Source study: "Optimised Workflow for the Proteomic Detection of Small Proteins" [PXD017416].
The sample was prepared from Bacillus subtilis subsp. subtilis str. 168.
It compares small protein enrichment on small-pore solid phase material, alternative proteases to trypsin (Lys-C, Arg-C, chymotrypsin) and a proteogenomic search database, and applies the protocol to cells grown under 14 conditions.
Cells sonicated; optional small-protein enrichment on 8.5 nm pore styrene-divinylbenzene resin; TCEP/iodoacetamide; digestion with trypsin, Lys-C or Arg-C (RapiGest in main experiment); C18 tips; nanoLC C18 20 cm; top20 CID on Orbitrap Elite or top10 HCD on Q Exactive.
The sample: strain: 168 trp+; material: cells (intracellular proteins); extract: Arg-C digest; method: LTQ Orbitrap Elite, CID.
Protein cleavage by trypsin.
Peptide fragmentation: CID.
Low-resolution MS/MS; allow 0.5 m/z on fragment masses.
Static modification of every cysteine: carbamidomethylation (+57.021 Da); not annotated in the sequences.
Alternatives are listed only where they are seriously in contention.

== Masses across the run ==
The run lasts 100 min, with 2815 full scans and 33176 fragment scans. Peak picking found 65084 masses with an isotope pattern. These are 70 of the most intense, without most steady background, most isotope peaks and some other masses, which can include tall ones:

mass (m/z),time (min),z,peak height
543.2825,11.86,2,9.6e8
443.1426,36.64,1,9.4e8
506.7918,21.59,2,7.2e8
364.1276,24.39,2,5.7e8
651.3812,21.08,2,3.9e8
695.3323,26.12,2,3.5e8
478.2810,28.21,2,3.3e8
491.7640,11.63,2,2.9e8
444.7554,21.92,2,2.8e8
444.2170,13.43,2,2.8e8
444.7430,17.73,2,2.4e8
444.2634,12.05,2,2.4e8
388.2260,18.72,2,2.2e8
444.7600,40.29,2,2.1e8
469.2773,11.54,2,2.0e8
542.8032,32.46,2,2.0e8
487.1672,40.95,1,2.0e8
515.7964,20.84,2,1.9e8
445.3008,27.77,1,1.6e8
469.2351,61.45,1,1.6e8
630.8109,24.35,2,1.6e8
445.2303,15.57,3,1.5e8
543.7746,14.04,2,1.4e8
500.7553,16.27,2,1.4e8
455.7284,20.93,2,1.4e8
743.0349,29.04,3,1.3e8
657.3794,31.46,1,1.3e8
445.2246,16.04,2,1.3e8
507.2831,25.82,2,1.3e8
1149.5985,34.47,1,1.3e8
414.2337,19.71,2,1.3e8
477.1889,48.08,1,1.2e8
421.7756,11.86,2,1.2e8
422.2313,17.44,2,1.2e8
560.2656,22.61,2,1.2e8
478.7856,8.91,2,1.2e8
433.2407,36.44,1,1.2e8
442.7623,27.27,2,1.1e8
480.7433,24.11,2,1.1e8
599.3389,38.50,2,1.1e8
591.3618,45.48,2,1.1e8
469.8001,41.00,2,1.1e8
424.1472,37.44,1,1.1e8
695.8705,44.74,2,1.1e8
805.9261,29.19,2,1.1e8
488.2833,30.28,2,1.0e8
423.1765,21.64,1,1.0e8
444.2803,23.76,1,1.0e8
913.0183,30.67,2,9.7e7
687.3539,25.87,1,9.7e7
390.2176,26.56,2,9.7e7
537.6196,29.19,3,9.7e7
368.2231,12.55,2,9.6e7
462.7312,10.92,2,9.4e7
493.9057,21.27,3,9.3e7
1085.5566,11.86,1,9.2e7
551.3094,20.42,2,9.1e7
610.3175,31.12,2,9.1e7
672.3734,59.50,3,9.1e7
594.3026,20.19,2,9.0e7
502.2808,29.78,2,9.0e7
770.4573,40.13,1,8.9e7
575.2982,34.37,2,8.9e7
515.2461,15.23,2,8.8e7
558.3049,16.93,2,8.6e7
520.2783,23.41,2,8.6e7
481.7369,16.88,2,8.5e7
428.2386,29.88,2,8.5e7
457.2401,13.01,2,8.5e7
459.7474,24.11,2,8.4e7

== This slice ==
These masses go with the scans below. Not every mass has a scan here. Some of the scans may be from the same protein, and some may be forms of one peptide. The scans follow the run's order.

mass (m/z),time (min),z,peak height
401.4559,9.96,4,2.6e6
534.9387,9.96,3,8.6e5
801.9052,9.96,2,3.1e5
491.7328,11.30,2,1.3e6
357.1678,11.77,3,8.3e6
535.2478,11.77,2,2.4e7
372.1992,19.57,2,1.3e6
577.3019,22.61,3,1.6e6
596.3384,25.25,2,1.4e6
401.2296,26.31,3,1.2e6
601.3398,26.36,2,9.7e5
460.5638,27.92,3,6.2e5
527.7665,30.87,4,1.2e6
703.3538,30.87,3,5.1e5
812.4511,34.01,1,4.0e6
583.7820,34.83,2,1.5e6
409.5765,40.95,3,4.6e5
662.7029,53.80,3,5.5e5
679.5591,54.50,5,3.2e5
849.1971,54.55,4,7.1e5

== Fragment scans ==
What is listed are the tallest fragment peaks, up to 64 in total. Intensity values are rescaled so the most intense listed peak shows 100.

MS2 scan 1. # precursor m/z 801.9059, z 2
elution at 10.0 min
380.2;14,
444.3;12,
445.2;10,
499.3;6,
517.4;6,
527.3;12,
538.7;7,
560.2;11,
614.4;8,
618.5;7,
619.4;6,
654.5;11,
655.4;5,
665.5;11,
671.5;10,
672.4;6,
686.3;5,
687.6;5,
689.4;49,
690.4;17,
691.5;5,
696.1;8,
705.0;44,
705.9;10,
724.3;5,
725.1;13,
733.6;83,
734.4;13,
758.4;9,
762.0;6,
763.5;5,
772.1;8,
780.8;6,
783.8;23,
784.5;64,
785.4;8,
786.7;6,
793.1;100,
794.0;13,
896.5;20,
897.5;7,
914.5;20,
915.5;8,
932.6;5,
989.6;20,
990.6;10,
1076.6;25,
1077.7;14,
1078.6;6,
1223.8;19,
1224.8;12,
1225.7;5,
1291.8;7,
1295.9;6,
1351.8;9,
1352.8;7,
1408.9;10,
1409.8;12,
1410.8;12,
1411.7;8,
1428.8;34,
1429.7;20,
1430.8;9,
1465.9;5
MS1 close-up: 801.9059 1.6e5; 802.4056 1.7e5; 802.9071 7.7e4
Leading candidate: HGGGAFSGKDATKVDR
Reliability: 99%
From: S-adenosylmethionine synthase (metK, P54419)
What each peak is:
380.2;14 (b5),
444.3;12 (?),
445.2;10 (?),
499.3;6 (?),
517.4;6 (y4),
527.3;12 (b6),
538.7;7 (?),
560.2;11 (?),
614.4;8 (b7),
618.5;7 (y5),
619.4;6 (?),
654.5;11 (?),
655.4;5 (?),
665.5;11 (?),
671.5;10 (b8 or y6-H2O),
672.4;6 (?),
686.3;5 (?),
687.6;5 (?),
689.4;49 (y6),
690.4;17 (y6 iso1),
691.5;5 (?),
696.1;8 (?),
705.0;44 (y14++),
705.9;10 (?),
724.3;5 (?),
725.1;13 (?),
733.6;83 (y15++),
734.4;13 (?),
758.4;9 (?),
762.0;6 (?),
763.5;5 (?),
772.1;8 (?),
780.8;6 (?),
783.8;23 (?),
784.5;64 (?),
785.4;8 (?),
786.7;6 (?),
793.1;100 (parent-H2O++),
794.0;13 (?),
896.5;20 (b10-H2O),
897.5;7 (?),
914.5;20 (b10),
915.5;8 (b10 iso1),
932.6;5 (y8),
989.6;20 (y9),
990.6;10 (y9 iso1),
1076.6;25 (y10),
1077.7;14 (y10 iso1),
1078.6;6 (?),
1223.8;19 (y11),
1224.8;12 (y11 iso1),
1225.7;5 (?),
1291.8;7 (?),
1295.9;6 (?),
1351.8;9 (y13),
1352.8;7 (y13 iso1),
1408.9;10 (y14),
1409.8;12 (?),
1410.8;12 (?),
1411.7;8 (?),
1428.8;34 (b15),
1429.7;20 (b15 iso1),
1430.8;9 (?),
1465.9;5 (y15)

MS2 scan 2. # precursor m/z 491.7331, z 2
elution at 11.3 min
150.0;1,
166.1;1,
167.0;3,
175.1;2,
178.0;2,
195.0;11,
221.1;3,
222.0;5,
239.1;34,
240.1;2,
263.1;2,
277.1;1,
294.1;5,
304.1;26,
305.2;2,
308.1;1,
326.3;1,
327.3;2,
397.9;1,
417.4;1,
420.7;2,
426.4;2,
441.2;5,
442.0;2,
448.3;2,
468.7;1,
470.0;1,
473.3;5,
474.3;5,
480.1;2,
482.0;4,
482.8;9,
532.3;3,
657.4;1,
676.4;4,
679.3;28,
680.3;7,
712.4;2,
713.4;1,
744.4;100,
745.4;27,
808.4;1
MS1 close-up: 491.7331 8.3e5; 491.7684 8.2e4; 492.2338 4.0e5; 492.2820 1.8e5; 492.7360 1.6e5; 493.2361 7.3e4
Leading candidate: THPDLDER
Reliability: 99%
From: Protease HtpX homolog (htpX, O31657)
What each peak is:
150.0;1 (?),
166.1;1 (?),
167.0;3 (?),
175.1;2 (?),
178.0;2 (?),
195.0;11 (?),
221.1;3 (b2-H2O),
222.0;5 (?),
239.1;34 (b2),
240.1;2 (?),
263.1;2 (?),
277.1;1 (?),
294.1;5 (?),
304.1;26 (y2),
305.2;2 (?),
308.1;1 (?),
326.3;1 (?),
327.3;2 (?),
397.9;1 (?),
417.4;1 (?),
420.7;2 (?),
426.4;2 (?),
441.2;5 (y7++),
442.0;2 (?),
448.3;2 (?),
468.7;1 (?),
470.0;1 (?),
473.3;5 (?),
474.3;5 (?),
480.1;2 (?),
482.0;4 (?),
482.8;9 (parent-H2O++),
532.3;3 (y4),
657.4;1 (?),
676.4;4 (?),
679.3;28 (b6),
680.3;7 (b6 iso1),
712.4;2 (?),
713.4;1 (?),
744.4;100 (y6),
745.4;27 (y6 iso1),
808.4;1 (b7)

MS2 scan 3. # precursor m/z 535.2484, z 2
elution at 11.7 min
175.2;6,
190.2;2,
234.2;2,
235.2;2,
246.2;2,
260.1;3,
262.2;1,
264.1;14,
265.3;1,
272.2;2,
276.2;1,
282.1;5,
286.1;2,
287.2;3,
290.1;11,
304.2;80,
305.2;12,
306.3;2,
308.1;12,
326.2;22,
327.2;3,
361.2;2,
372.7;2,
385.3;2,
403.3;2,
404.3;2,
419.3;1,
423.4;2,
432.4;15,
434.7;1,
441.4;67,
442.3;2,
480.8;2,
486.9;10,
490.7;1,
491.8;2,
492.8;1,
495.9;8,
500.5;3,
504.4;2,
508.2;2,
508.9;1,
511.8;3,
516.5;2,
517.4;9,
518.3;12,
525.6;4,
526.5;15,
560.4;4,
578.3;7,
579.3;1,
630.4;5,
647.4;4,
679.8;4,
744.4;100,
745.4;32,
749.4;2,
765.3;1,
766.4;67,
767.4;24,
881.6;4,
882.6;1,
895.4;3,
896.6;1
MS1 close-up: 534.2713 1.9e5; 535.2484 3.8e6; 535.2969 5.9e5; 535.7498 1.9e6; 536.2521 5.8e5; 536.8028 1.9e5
Against scan 2, this peptide measures about 87.03 Da heavier. Recurring here: scan 2's y2, y6 and y7++. Shifted by that mass: that scan's b2 to 326.2 (b3 here), b6 to 766.4 (b7 here), b7 to 895.4 (b8 here).
Leading candidate: STHPDLDER
Reliability: 99%
From: Protease HtpX homolog (htpX, O31657)
What each peak is:
175.2;6 (y1),
190.2;2 (?),
234.2;2 (?),
235.2;2 (?),
246.2;2 (?),
260.1;3 (?),
262.2;1 (?),
264.1;14 (?),
265.3;1 (?),
272.2;2 (?),
276.2;1 (?),
282.1;5 (?),
286.1;2 (y2-H2O),
287.2;3 (y2-NH3),
290.1;11 (?),
304.2;80 (y2),
305.2;12 (?),
306.3;2 (?),
308.1;12 (b3-H2O),
326.2;22 (b3),
327.2;3 (?),
361.2;2 (?),
372.7;2 (y6++),
385.3;2 (?),
403.3;2 (?),
404.3;2 (?),
419.3;1 (?),
423.4;2 (?),
432.4;15 (y7-H2O++),
434.7;1 (?),
441.4;67 (y7++),
442.3;2 (?),
480.8;2 (?),
486.9;10 (?),
490.7;1 (?),
491.8;2 (?),
492.8;1 (?),
495.9;8 (?),
500.5;3 (?),
504.4;2 (?),
508.2;2 (?),
508.9;1 (?),
511.8;3 (?),
516.5;2 (?),
517.4;9 (?),
518.3;12 (?),
525.6;4 (?),
526.5;15 (parent-H2O++),
560.4;4 (?),
578.3;7 (?),
579.3;1 (?),
630.4;5 (y5-NH3),
647.4;4 (y5),
679.8;4 (?),
744.4;100 (y6),
745.4;32 (y6 iso1),
749.4;2 (?),
765.3;1 (?),
766.4;67 (b7),
767.4;24 (b7 iso1),
881.6;4 (y7),
882.6;1 (y7 iso1),
895.4;3 (b8),
896.6;1 (b8 iso1)

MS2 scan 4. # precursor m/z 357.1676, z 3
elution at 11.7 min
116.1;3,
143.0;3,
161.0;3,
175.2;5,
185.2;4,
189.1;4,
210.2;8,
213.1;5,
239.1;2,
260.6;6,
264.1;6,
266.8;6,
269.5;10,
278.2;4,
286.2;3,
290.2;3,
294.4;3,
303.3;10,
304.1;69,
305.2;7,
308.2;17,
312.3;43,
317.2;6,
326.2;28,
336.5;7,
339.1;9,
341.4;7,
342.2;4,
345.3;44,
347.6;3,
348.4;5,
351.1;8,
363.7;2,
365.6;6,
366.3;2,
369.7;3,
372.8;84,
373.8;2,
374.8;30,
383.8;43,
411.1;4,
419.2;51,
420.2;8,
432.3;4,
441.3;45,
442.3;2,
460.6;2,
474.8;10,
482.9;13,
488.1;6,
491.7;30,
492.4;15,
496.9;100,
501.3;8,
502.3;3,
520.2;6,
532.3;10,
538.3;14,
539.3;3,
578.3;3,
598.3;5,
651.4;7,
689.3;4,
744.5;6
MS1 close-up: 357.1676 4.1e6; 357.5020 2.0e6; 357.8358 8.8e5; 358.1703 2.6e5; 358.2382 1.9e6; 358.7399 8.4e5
The same neutral mass as scan 3, at another charge and at about the same time. Shared peaks include that scan's b3, y1, y2, y6, y6++ and y7++.
Leading candidate: STHPDLDER
Reliability: 99%
From: Protease HtpX homolog (htpX, O31657)
What each peak is:
116.1;3 (?),
143.0;3 (?),
161.0;3 (?),
175.2;5 (y1),
185.2;4 (?),
189.1;4 (b2),
210.2;8 (?),
213.1;5 (?),
239.1;2 (?),
260.6;6 (?),
264.1;6 (?),
266.8;6 (y4++),
269.5;10 (b5++),
278.2;4 (?),
286.2;3 (y2-H2O),
290.2;3 (?),
294.4;3 (?),
303.3;10 (?),
304.1;69 (y2),
305.2;7 (?),
308.2;17 (b3-H2O),
312.3;43 (?),
317.2;6 (?),
326.2;28 (b3),
336.5;7 (?),
339.1;9 (?),
341.4;7 (?),
342.2;4 (?),
345.3;44 (?),
347.6;3 (?),
348.4;5 (?),
351.1;8 (parent-H2O+++),
363.7;2 (?),
365.6;6 (?),
366.3;2 (?),
369.7;3 (?),
372.8;84 (y6++),
373.8;2 (?),
374.8;30 (b7-H2O++),
383.8;43 (b7++),
411.1;4 (?),
419.2;51 (y3),
420.2;8 (y3 iso1),
432.3;4 (?),
441.3;45 (y7++),
442.3;2 (?),
460.6;2 (?),
474.8;10 (?),
482.9;13 (y8-H2O++),
488.1;6 (?),
491.7;30 (y8++),
492.4;15 (?),
496.9;100 (?),
501.3;8 (?),
502.3;3 (?),
520.2;6 (b5-H2O),
532.3;10 (y4),
538.3;14 (b5),
539.3;3 (b5 iso1),
578.3;3 (?),
598.3;5 (?),
651.4;7 (b6),
689.3;4 (?),
744.5;6 (y6)

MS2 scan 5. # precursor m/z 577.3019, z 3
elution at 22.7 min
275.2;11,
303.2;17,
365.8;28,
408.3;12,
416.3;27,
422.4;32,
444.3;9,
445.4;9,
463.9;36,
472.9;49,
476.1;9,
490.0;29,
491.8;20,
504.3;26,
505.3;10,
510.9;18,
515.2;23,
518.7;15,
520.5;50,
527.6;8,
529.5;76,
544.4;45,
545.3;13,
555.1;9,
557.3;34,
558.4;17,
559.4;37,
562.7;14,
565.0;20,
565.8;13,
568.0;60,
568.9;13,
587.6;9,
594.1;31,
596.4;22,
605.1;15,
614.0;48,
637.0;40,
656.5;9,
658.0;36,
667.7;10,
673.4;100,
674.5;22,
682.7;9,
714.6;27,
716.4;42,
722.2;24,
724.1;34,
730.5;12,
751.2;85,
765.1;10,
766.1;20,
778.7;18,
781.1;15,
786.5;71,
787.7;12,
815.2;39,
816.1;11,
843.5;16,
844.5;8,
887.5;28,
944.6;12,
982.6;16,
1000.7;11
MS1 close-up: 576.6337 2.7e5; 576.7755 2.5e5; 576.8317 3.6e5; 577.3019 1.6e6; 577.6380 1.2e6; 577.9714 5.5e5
Leading candidate: TQHHPEITLEQIQR
Reliability: 99%
From: S-adenosylmethionine synthase (metK, P54419)
What each peak is:
275.2;11 (?),
303.2;17 (y2),
365.8;28 (b6++),
408.3;12 (?),
416.3;27 (y3),
422.4;32 (b7++),
444.3;9 (y7++),
445.4;9 (?),
463.9;36 (?),
472.9;49 (b8++),
476.1;9 (?),
490.0;29 (?),
491.8;20 (?),
504.3;26 (b4),
505.3;10 (b4 iso1),
510.9;18 (?),
515.2;23 (?),
518.7;15 (?),
520.5;50 (b9-H2O++),
527.6;8 (?),
529.5;76 (b9++),
544.4;45 (y4),
545.3;13 (y4 iso1),
555.1;9 (?),
557.3;34 (?),
558.4;17 (?),
559.4;37 (?),
562.7;14 (?),
565.0;20 (?),
565.8;13 (?),
568.0;60 (?),
568.9;13 (?),
587.6;9 (?),
594.1;31 (b10++),
596.4;22 (?),
605.1;15 (?),
614.0;48 (y10++),
637.0;40 (?),
656.5;9 (?),
658.0;36 (b11++),
667.7;10 (?),
673.4;100 (y5),
674.5;22 (y5 iso1),
682.7;9 (y11++),
714.6;27 (b12++),
716.4;42 (?),
722.2;24 (?),
724.1;34 (?),
730.5;12 (b6),
751.2;85 (y12++),
765.1;10 (?),
766.1;20 (?),
778.7;18 (b13++),
781.1;15 (?),
786.5;71 (y6),
787.7;12 (y6 iso1),
815.2;39 (y13++),
816.1;11 (?),
843.5;16 (b7),
844.5;8 (b7 iso1),
887.5;28 (y7),
944.6;12 (b8),
982.6;16 (?),
1000.7;11 (y8)

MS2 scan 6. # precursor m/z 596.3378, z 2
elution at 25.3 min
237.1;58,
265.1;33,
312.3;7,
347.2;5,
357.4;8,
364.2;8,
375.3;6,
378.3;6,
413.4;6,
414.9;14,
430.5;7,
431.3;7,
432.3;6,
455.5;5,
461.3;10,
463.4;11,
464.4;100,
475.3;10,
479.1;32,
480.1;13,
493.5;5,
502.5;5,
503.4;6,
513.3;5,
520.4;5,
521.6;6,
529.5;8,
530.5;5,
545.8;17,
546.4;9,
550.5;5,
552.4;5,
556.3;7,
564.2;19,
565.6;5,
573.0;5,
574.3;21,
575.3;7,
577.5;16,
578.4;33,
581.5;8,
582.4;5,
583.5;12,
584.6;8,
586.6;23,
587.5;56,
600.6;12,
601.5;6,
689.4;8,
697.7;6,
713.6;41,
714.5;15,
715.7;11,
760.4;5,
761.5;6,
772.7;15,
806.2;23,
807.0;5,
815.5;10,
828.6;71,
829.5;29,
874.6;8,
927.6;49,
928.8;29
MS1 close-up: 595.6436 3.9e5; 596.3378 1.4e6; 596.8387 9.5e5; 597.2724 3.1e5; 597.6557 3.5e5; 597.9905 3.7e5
Leading candidate: TYVDIPKTVR
Reliability: 99%
From: S-adenosylmethionine synthase (metK, P54419)
What each peak is:
237.1;58 (a2),
265.1;33 (b2),
312.3;7 (?),
347.2;5 (?),
357.4;8 (y6++ or y3-H2O),
364.2;8 (b3),
375.3;6 (y3),
378.3;6 (?),
413.4;6 (?),
414.9;14 (y7++),
430.5;7 (?),
431.3;7 (?),
432.3;6 (?),
455.5;5 (?),
461.3;10 (b4-H2O),
463.4;11 (?),
464.4;100 (y8++),
475.3;10 (?),
479.1;32 (b4),
480.1;13 (b4 iso1),
493.5;5 (?),
502.5;5 (?),
503.4;6 (y4),
513.3;5 (?),
520.4;5 (?),
521.6;6 (?),
529.5;8 (?),
530.5;5 (?),
545.8;17 (y9++),
546.4;9 (?),
550.5;5 (?),
552.4;5 (?),
556.3;7 (?),
564.2;19 (?),
565.6;5 (?),
573.0;5 (?),
574.3;21 (b5-H2O),
575.3;7 (b5-H2O iso1),
577.5;16 (?),
578.4;33 (?),
581.5;8 (?),
582.4;5 (?),
583.5;12 (y5-NH3),
584.6;8 (?),
586.6;23 (?),
587.5;56 (parent-H2O++),
600.6;12 (y5),
601.5;6 (y5 iso1),
689.4;8 (b6),
697.7;6 (?),
713.6;41 (y6),
714.5;15 (y6 iso1),
715.7;11 (?),
760.4;5 (?),
761.5;6 (?),
772.7;15 (?),
806.2;23 (?),
807.0;5 (?),
815.5;10 (?),
828.6;71 (y7),
829.5;29 (y7 iso1),
874.6;8 (?),
927.6;49 (y8),
928.8;29 (y8 iso1)

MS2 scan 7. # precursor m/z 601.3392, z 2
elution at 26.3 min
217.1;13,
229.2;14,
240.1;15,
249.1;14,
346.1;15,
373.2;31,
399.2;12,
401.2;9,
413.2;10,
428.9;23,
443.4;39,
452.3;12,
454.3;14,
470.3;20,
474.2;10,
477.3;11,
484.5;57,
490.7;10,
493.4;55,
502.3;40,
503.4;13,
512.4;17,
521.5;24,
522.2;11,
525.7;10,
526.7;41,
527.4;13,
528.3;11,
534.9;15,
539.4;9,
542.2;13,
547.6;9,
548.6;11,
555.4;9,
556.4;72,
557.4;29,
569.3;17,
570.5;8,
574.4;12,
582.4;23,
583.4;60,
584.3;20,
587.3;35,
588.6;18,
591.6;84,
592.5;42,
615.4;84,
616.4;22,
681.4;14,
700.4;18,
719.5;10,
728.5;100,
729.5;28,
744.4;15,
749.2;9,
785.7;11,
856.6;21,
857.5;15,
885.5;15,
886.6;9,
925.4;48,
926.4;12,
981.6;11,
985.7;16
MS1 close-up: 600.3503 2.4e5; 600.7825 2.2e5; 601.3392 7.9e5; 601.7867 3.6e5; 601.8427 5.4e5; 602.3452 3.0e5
Leading candidate: SEEKLIEVVR
Reliability: 99%
From: S-adenosylmethionine synthase (metK, P54419)
What each peak is:
217.1;13 (b2),
229.2;14 (?),
240.1;15 (?),
249.1;14 (?),
346.1;15 (b3),
373.2;31 (y3),
399.2;12 (?),
401.2;9 (?),
413.2;10 (?),
428.9;23 (y7++),
443.4;39 (?),
452.3;12 (?),
454.3;14 (?),
470.3;20 (?),
474.2;10 (b4),
477.3;11 (?),
484.5;57 (?),
490.7;10 (?),
493.4;55 (y8++),
502.3;40 (y4),
503.4;13 (y4 iso1),
512.4;17 (?),
521.5;24 (?),
522.2;11 (?),
525.7;10 (?),
526.7;41 (?),
527.4;13 (?),
528.3;11 (?),
534.9;15 (?),
539.4;9 (?),
542.2;13 (?),
547.6;9 (?),
548.6;11 (?),
555.4;9 (?),
556.4;72 (?),
557.4;29 (?),
569.3;17 (b5-H2O),
570.5;8 (b5-H2O iso1),
574.4;12 (?),
582.4;23 (?),
583.4;60 (?),
584.3;20 (?),
587.3;35 (b5),
588.6;18 (?),
591.6;84 (?),
592.5;42 (?),
615.4;84 (y5),
616.4;22 (y5 iso1),
681.4;14 (?),
700.4;18 (b6),
719.5;10 (?),
728.5;100 (y6),
729.5;28 (y6 iso1),
744.4;15 (?),
749.2;9 (?),
785.7;11 (?),
856.6;21 (y7),
857.5;15 (y7 iso1),
885.5;15 (?),
886.6;9 (?),
925.4;48 (?),
926.4;12 (?),
981.6;11 (?),
985.7;16 (y8)

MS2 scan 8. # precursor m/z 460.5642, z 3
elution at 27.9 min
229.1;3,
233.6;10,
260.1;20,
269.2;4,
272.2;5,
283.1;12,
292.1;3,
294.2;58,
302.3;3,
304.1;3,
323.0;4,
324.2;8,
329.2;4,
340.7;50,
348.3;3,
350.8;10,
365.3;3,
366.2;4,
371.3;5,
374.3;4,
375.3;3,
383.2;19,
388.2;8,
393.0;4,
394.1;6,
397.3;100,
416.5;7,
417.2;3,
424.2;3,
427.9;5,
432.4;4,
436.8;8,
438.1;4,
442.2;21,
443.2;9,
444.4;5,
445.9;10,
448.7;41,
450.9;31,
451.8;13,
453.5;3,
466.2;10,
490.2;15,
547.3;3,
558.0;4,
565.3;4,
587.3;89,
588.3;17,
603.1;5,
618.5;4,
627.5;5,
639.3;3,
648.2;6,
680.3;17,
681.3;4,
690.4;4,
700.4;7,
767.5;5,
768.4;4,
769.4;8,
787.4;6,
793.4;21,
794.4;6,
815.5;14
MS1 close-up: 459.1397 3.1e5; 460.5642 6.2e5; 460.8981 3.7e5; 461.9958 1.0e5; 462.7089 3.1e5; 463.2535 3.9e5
Leading candidate: GRHDVDLPWER
Reliability: 99%
From: S-adenosylmethionine synthase (metK, P54419)
What each peak is:
229.1;3 (?),
233.6;10 (b4++),
260.1;20 (?),
269.2;4 (?),
272.2;5 (?),
283.1;12 (b5++),
292.1;3 (?),
294.2;58 (y4++),
302.3;3 (?),
304.1;3 (y2),
323.0;4 (?),
324.2;8 (?),
329.2;4 (?),
340.7;50 (b6++),
348.3;3 (?),
350.8;10 (y5++),
365.3;3 (?),
366.2;4 (?),
371.3;5 (?),
374.3;4 (?),
375.3;3 (?),
383.2;19 (?),
388.2;8 (?),
393.0;4 (?),
394.1;6 (?),
397.3;100 (b7++),
416.5;7 (?),
417.2;3 (?),
424.2;3 (?),
427.9;5 (?),
432.4;4 (?),
436.8;8 (?),
438.1;4 (?),
442.2;21 (?),
443.2;9 (?),
444.4;5 (?),
445.9;10 (b8++),
448.7;41 (y7-H2O++),
450.9;31 (?),
451.8;13 (?),
453.5;3 (?),
466.2;10 (b4),
490.2;15 (y3),
547.3;3 (?),
558.0;4 (?),
565.3;4 (b5),
587.3;89 (y4),
588.3;17 (y4 iso1),
603.1;5 (?),
618.5;4 (?),
627.5;5 (?),
639.3;3 (?),
648.2;6 (?),
680.3;17 (b6),
681.3;4 (b6 iso1),
690.4;4 (?),
700.4;7 (y5),
767.5;5 (?),
768.4;4 (?),
769.4;8 (?),
787.4;6 (?),
793.4;21 (b7),
794.4;6 (b7 iso1),
815.5;14 (y6)

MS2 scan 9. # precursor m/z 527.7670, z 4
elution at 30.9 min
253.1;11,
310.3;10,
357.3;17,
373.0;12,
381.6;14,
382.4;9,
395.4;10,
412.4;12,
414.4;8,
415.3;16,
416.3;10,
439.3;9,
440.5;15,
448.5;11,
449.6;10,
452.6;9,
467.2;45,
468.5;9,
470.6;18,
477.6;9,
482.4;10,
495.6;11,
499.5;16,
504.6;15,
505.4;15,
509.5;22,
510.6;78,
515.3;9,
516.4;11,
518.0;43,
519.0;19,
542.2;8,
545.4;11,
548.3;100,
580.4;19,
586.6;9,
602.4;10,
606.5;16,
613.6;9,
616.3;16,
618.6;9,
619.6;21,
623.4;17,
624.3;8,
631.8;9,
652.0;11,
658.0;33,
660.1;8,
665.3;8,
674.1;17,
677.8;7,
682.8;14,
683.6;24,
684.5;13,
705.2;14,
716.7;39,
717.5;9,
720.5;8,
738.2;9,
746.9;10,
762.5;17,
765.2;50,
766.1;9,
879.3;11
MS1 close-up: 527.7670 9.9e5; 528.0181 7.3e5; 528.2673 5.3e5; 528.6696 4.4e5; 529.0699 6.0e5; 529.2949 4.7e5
Leading candidate: HDVDLPWERTDKAEQLR
Reliability: 99%
From: S-adenosylmethionine synthase (metK, P54419)
What each peak is:
253.1;11 (b2),
310.3;10 (?),
357.3;17 (?),
373.0;12 (?),
381.6;14 (?),
382.4;9 (?),
395.4;10 (?),
412.4;12 (?),
414.4;8 (?),
415.3;16 (?),
416.3;10 (?),
439.3;9 (?),
440.5;15 (?),
448.5;11 (?),
449.6;10 (?),
452.6;9 (?),
467.2;45 (b4),
468.5;9 (?),
470.6;18 (?),
477.6;9 (?),
482.4;10 (?),
495.6;11 (?),
499.5;16 (?),
504.6;15 (?),
505.4;15 (?),
509.5;22 (?),
510.6;78 (y12+++),
515.3;9 (?),
516.4;11 (?),
518.0;43 (?),
519.0;19 (?),
542.2;8 (?),
545.4;11 (y4),
548.3;100 (y13+++),
580.4;19 (b5),
586.6;9 (?),
602.4;10 (?),
606.5;16 (?),
613.6;9 (?),
616.3;16 (y5),
618.6;9 (?),
619.6;21 (?),
623.4;17 (y10++),
624.3;8 (?),
631.8;9 (?),
652.0;11 (?),
658.0;33 (y16+++),
660.1;8 (?),
665.3;8 (?),
674.1;17 (?),
677.8;7 (?),
682.8;14 (b11++),
683.6;24 (?),
684.5;13 (?),
705.2;14 (?),
716.7;39 (y11++),
717.5;9 (?),
720.5;8 (?),
738.2;9 (?),
746.9;10 (b12++),
762.5;17 (?),
765.2;50 (y12++),
766.1;9 (?),
879.3;11 (y14++)

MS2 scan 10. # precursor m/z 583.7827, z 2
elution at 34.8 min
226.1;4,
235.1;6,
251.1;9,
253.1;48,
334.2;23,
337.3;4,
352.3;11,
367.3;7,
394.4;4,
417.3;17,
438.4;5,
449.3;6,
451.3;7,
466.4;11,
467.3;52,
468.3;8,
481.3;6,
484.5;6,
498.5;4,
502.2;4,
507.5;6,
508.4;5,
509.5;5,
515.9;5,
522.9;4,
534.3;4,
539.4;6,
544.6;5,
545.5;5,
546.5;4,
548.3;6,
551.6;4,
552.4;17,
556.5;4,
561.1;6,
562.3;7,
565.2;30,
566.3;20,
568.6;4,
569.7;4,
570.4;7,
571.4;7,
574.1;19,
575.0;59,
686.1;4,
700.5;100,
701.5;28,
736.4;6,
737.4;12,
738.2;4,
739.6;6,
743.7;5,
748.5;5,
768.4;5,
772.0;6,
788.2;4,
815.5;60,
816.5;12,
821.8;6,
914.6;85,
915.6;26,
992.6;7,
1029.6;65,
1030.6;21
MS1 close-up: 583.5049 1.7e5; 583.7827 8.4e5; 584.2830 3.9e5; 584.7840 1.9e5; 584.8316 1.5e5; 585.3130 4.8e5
Relative to scan 8, the neutral mass is about 213.12 Da lighter. Recurring here: that scan's y5 and y6. Shifted by that mass: scan 8's b4 to 253.1 (b2 here), b5 to 352.3 (b3 here), b6 to 467.3 (b4 here).
Leading candidate: HDVDLPWER
Reliability: 99%
From: S-adenosylmethionine synthase (metK, P54419)
What each peak is:
226.1;4 (?),
235.1;6 (b2-H2O),
251.1;9 (?),
253.1;48 (b2),
334.2;23 (b3-H2O),
337.3;4 (?),
352.3;11 (b3),
367.3;7 (?),
394.4;4 (?),
417.3;17 (?),
438.4;5 (?),
449.3;6 (b4-H2O),
451.3;7 (?),
466.4;11 (?),
467.3;52 (b4),
468.3;8 (b4 iso1),
481.3;6 (?),
484.5;6 (?),
498.5;4 (?),
502.2;4 (?),
507.5;6 (?),
508.4;5 (?),
509.5;5 (?),
515.9;5 (?),
522.9;4 (?),
534.3;4 (?),
539.4;6 (?),
544.6;5 (?),
545.5;5 (?),
546.5;4 (?),
548.3;6 (?),
551.6;4 (?),
552.4;17 (a5),
556.5;4 (?),
561.1;6 (?),
562.3;7 (b5-H2O),
565.2;30 (?),
566.3;20 (?),
568.6;4 (?),
569.7;4 (?),
570.4;7 (y4-NH3),
571.4;7 (?),
574.1;19 (?),
575.0;59 (parent-H2O++),
686.1;4 (?),
700.5;100 (y5),
701.5;28 (y5 iso1),
736.4;6 (?),
737.4;12 (?),
738.2;4 (?),
739.6;6 (?),
743.7;5 (?),
748.5;5 (?),
768.4;5 (?),
772.0;6 (?),
788.2;4 (?),
815.5;60 (y6),
816.5;12 (y6 iso1),
821.8;6 (?),
914.6;85 (y7),
915.6;26 (y7 iso1),
992.6;7 (b8),
1029.6;65 (y8),
1030.6;21 (y8 iso1)

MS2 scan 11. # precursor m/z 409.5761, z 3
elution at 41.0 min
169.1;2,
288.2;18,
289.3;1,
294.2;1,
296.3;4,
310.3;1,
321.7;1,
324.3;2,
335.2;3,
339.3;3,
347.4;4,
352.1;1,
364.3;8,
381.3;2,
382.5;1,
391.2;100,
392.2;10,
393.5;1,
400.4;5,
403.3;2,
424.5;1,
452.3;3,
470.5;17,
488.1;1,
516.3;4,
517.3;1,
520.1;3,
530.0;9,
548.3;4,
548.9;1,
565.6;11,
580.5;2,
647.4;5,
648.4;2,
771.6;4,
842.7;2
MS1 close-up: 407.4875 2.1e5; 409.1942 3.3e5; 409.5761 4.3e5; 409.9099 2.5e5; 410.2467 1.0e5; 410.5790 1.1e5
Leading candidate: PAGIIKMLDLR
Reliability: 90%
From: S-adenosylmethionine synthase (metK, P54419)
What each peak is:
169.1;2 (b2),
288.2;18 (y2),
289.3;1 (?),
294.2;1 (?),
296.3;4 (?),
310.3;1 (?),
321.7;1 (?),
324.3;2 (y5++),
335.2;3 (?),
339.3;3 (b4),
347.4;4 (b7-H2O++),
352.1;1 (?),
364.3;8 (?),
381.3;2 (?),
382.5;1 (?),
391.2;100 (?),
392.2;10 (?),
393.5;1 (?),
400.4;5 (?),
403.3;2 (y3),
424.5;1 (?),
452.3;3 (b5),
470.5;17 (b9++),
488.1;1 (?),
516.3;4 (y4),
517.3;1 (y4 iso1),
520.1;3 (?),
530.0;9 (y9++),
548.3;4 (?),
548.9;1 (?),
565.6;11 (y10++),
580.5;2 (b6),
647.4;5 (y5),
648.4;2 (y5 iso1),
771.6;4 (?),
842.7;2 (?)

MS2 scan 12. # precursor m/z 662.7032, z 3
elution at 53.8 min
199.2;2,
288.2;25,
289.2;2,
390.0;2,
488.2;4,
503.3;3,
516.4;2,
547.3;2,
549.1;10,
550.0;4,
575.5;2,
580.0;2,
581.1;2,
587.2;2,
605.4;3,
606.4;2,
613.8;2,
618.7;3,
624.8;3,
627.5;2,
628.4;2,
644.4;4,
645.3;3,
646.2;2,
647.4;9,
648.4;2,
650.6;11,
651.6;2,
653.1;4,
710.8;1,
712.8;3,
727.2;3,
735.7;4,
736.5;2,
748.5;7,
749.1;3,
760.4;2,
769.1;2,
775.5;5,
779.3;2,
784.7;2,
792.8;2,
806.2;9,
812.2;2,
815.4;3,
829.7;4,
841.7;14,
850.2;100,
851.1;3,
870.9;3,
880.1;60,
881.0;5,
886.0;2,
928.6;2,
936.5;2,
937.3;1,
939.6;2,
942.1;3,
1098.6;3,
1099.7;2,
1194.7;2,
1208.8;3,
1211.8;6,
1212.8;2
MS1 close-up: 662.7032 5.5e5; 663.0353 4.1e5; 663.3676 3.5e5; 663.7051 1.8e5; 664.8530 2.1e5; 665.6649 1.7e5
Against scan 11, this peptide measures about 759.38 Da heavier. Recurring here: scan 11's y2, y4 and y5. Shifted by that mass, divided by the ion's charge: scan 11's b2 to 928.6 (b8 here), b4 to 1098.6 (b10 here), b5 to 1211.8 (b11 here), b9++ to 850.2 (b15++ here).
Leading candidate: NNFDLRPAGIIKMLDLR
Reliability: 99%
From: S-adenosylmethionine synthase (metK, P54419)
What each peak is:
199.2;2 (?),
288.2;25 (y2),
289.2;2 (?),
390.0;2 (?),
488.2;4 (?),
503.3;3 (?),
516.4;2 (y4),
547.3;2 (?),
549.1;10 (?),
550.0;4 (?),
575.5;2 (?),
580.0;2 (?),
581.1;2 (?),
587.2;2 (?),
605.4;3 (?),
606.4;2 (?),
613.8;2 (?),
618.7;3 (?),
624.8;3 (?),
627.5;2 (?),
628.4;2 (?),
644.4;4 (?),
645.3;3 (?),
646.2;2 (?),
647.4;9 (y5),
648.4;2 (y5 iso1),
650.6;11 (?),
651.6;2 (?),
653.1;4 (?),
710.8;1 (?),
712.8;3 (?),
727.2;3 (?),
735.7;4 (?),
736.5;2 (?),
748.5;7 (y13++),
749.1;3 (?),
760.4;2 (b6),
769.1;2 (?),
775.5;5 (y6),
779.3;2 (?),
784.7;2 (?),
792.8;2 (?),
806.2;9 (y14++),
812.2;2 (?),
815.4;3 (?),
829.7;4 (?),
841.7;14 (?),
850.2;100 (b15++),
851.1;3 (?),
870.9;3 (?),
880.1;60 (?),
881.0;5 (?),
886.0;2 (?),
928.6;2 (b8),
936.5;2 (y16++),
937.3;1 (?),
939.6;2 (?),
942.1;3 (?),
1098.6;3 (b10),
1099.7;2 (b10 iso1),
1194.7;2 (b11-NH3),
1208.8;3 (?),
1211.8;6 (b11),
1212.8;2 (b11 iso1)

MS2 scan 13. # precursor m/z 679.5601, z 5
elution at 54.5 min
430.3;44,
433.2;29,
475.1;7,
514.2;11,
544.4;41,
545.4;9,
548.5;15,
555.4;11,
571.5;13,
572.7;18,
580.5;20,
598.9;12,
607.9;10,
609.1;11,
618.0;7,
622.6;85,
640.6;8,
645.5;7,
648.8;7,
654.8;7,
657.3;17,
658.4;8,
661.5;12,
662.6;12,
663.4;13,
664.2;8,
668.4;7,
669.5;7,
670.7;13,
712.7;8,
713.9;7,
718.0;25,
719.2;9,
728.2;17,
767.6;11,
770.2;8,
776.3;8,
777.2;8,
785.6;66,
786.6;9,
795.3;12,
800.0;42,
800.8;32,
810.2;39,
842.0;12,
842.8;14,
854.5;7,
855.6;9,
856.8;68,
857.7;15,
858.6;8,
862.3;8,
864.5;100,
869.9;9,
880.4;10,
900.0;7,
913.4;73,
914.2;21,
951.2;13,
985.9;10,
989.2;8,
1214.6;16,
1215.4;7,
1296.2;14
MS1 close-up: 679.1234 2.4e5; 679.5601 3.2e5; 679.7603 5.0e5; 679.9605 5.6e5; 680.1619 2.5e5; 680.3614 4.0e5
Leading candidate: NIKEHVINPVVPEELIDEETKYFINPTGR
Reliability: 99%
From: S-adenosylmethionine synthase (metK, P54419)
What each peak is:
430.3;44 (y4),
433.2;29 (?),
475.1;7 (?),
514.2;11 (?),
544.4;41 (y5),
545.4;9 (y5 iso1),
548.5;15 (y9++),
555.4;11 (?),
571.5;13 (b15+++),
572.7;18 (?),
580.5;20 (?),
598.9;12 (y10++),
607.9;10 (?),
609.1;11 (?),
618.0;7 (?),
622.6;85 (b11++ or b5),
640.6;8 (?),
645.5;7 (?),
648.8;7 (?),
654.8;7 (?),
657.3;17 (y6),
658.4;8 (y6 iso1),
661.5;12 (?),
662.6;12 (?),
663.4;13 (y11++),
664.2;8 (?),
668.4;7 (?),
669.5;7 (?),
670.7;13 (?),
712.7;8 (?),
713.9;7 (?),
718.0;25 (y18+++),
719.2;9 (?),
728.2;17 (?),
767.6;11 (?),
770.2;8 (?),
776.3;8 (?),
777.2;8 (?),
785.6;66 (y13++),
786.6;9 (?),
795.3;12 (?),
800.0;42 (b14++),
800.8;32 (?),
810.2;39 (b21+++),
842.0;12 (y14++),
842.8;14 (?),
854.5;7 (y22+++),
855.6;9 (?),
856.8;68 (b15++),
857.7;15 (?),
858.6;8 (?),
862.3;8 (?),
864.5;100 (b22+++),
869.9;9 (?),
880.4;10 (?),
900.0;7 (?),
913.4;73 (b16++ or b23+++),
914.2;21 (?),
951.2;13 (?),
985.9;10 (?),
989.2;8 (b25+++),
1214.6;16 (b21++ or y21-H2O++),
1215.4;7 (?),
1296.2;14 (?)

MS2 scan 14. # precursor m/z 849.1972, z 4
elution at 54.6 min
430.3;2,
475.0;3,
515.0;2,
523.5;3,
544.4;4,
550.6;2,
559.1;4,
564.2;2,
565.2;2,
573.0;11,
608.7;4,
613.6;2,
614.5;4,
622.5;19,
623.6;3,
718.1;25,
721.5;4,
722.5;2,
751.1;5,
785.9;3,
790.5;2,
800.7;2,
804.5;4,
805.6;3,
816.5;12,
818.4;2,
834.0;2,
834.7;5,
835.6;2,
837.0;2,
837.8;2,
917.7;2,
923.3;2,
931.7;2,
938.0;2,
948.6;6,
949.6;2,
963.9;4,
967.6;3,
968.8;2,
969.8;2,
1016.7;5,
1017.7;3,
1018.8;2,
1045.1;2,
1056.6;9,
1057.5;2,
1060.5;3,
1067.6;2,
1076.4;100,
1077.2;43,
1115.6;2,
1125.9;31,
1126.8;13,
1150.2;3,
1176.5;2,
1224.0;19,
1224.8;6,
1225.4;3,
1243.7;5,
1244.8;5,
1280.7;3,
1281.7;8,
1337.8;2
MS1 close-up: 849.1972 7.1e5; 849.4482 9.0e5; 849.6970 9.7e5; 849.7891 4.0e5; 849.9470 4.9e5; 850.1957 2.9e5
Leading candidate: NIKEHVINPVVPEELIDEETKYFINPTGR
Reliability: 99%
From: S-adenosylmethionine synthase (metK, P54419)
What each peak is:
430.3;2 (?),
475.0;3 (?),
515.0;2 (?),
523.5;3 (b9++),
544.4;4 (y5),
550.6;2 (?),
559.1;4 (?),
564.2;2 (?),
565.2;2 (?),
573.0;11 (b10++),
608.7;4 (?),
613.6;2 (?),
614.5;4 (?),
622.5;19 (b5 or b11++),
623.6;3 (?),
718.1;25 (y18+++),
721.5;4 (b6),
722.5;2 (b6 iso1),
751.1;5 (?),
785.9;3 (?),
790.5;2 (?),
800.7;2 (?),
804.5;4 (y7),
805.6;3 (y7 iso1),
816.5;12 (b7-H2O or y21+++),
818.4;2 (?),
834.0;2 (?),
834.7;5 (b7),
835.6;2 (b7 iso1),
837.0;2 (?),
837.8;2 (?),
917.7;2 (?),
923.3;2 (?),
931.7;2 (?),
938.0;2 (?),
948.6;6 (b8),
949.6;2 (?),
963.9;4 (?),
967.6;3 (y8),
968.8;2 (y8 iso1),
969.8;2 (?),
1016.7;5 (?),
1017.7;3 (?),
1018.8;2 (?),
1045.1;2 (?),
1056.6;9 (y27+++),
1057.5;2 (?),
1060.5;3 (?),
1067.6;2 (?),
1076.4;100 (y18++),
1077.2;43 (?),
1115.6;2 (?),
1125.9;31 (y19++),
1126.8;13 (?),
1150.2;3 (b20++),
1176.5;2 (?),
1224.0;19 (y21++),
1224.8;6 (?),
1225.4;3 (?),
1243.7;5 (b11),
1244.8;5 (b11 iso1),
1280.7;3 (y22++),
1281.7;8 (?),
1337.8;2 (?)

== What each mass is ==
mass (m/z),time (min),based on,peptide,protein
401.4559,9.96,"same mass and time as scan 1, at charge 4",HGGGAFSGKDATKVDR,metK
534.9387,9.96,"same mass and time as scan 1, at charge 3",HGGGAFSGKDATKVDR,metK
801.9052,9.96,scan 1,HGGGAFSGKDATKVDR,metK
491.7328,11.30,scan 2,THPDLDER,htpX
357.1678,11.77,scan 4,STHPDLDER,htpX
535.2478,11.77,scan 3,STHPDLDER,htpX
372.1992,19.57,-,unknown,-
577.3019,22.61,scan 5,TQHHPEITLEQIQR,metK
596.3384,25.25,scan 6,TYVDIPKTVR,metK
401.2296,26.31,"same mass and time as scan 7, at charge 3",SEEKLIEVVR,metK
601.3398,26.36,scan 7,SEEKLIEVVR,metK
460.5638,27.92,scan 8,GRHDVDLPWER,metK
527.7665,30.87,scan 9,HDVDLPWERTDKAEQLR,metK
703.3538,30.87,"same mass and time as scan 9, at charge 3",HDVDLPWERTDKAEQLR,metK
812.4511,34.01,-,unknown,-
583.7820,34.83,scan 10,HDVDLPWER,metK
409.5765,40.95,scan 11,PAGIIKMLDLR,metK
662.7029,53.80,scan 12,NNFDLRPAGIIKMLDLR,metK
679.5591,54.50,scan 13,NIKEHVINPVVPEELIDEETKYFINPTGR,metK
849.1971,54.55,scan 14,NIKEHVINPVVPEELIDEETKYFINPTGR,metK

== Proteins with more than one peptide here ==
- Scans 1, 5, 6, 7, 8, 9, 10, 11, 12, 13 and 14: 10 peptides of S-adenosylmethionine synthase (metK, P54419). These scans cover residues 63-72, 202-244, 272-287, 336-362 and 376-394 of its 400 residues.
- Scans 2, 3 and 4: 2 peptides of Protease HtpX homolog (htpX, O31657). These scans cover residues 283-291 of its 298 residues.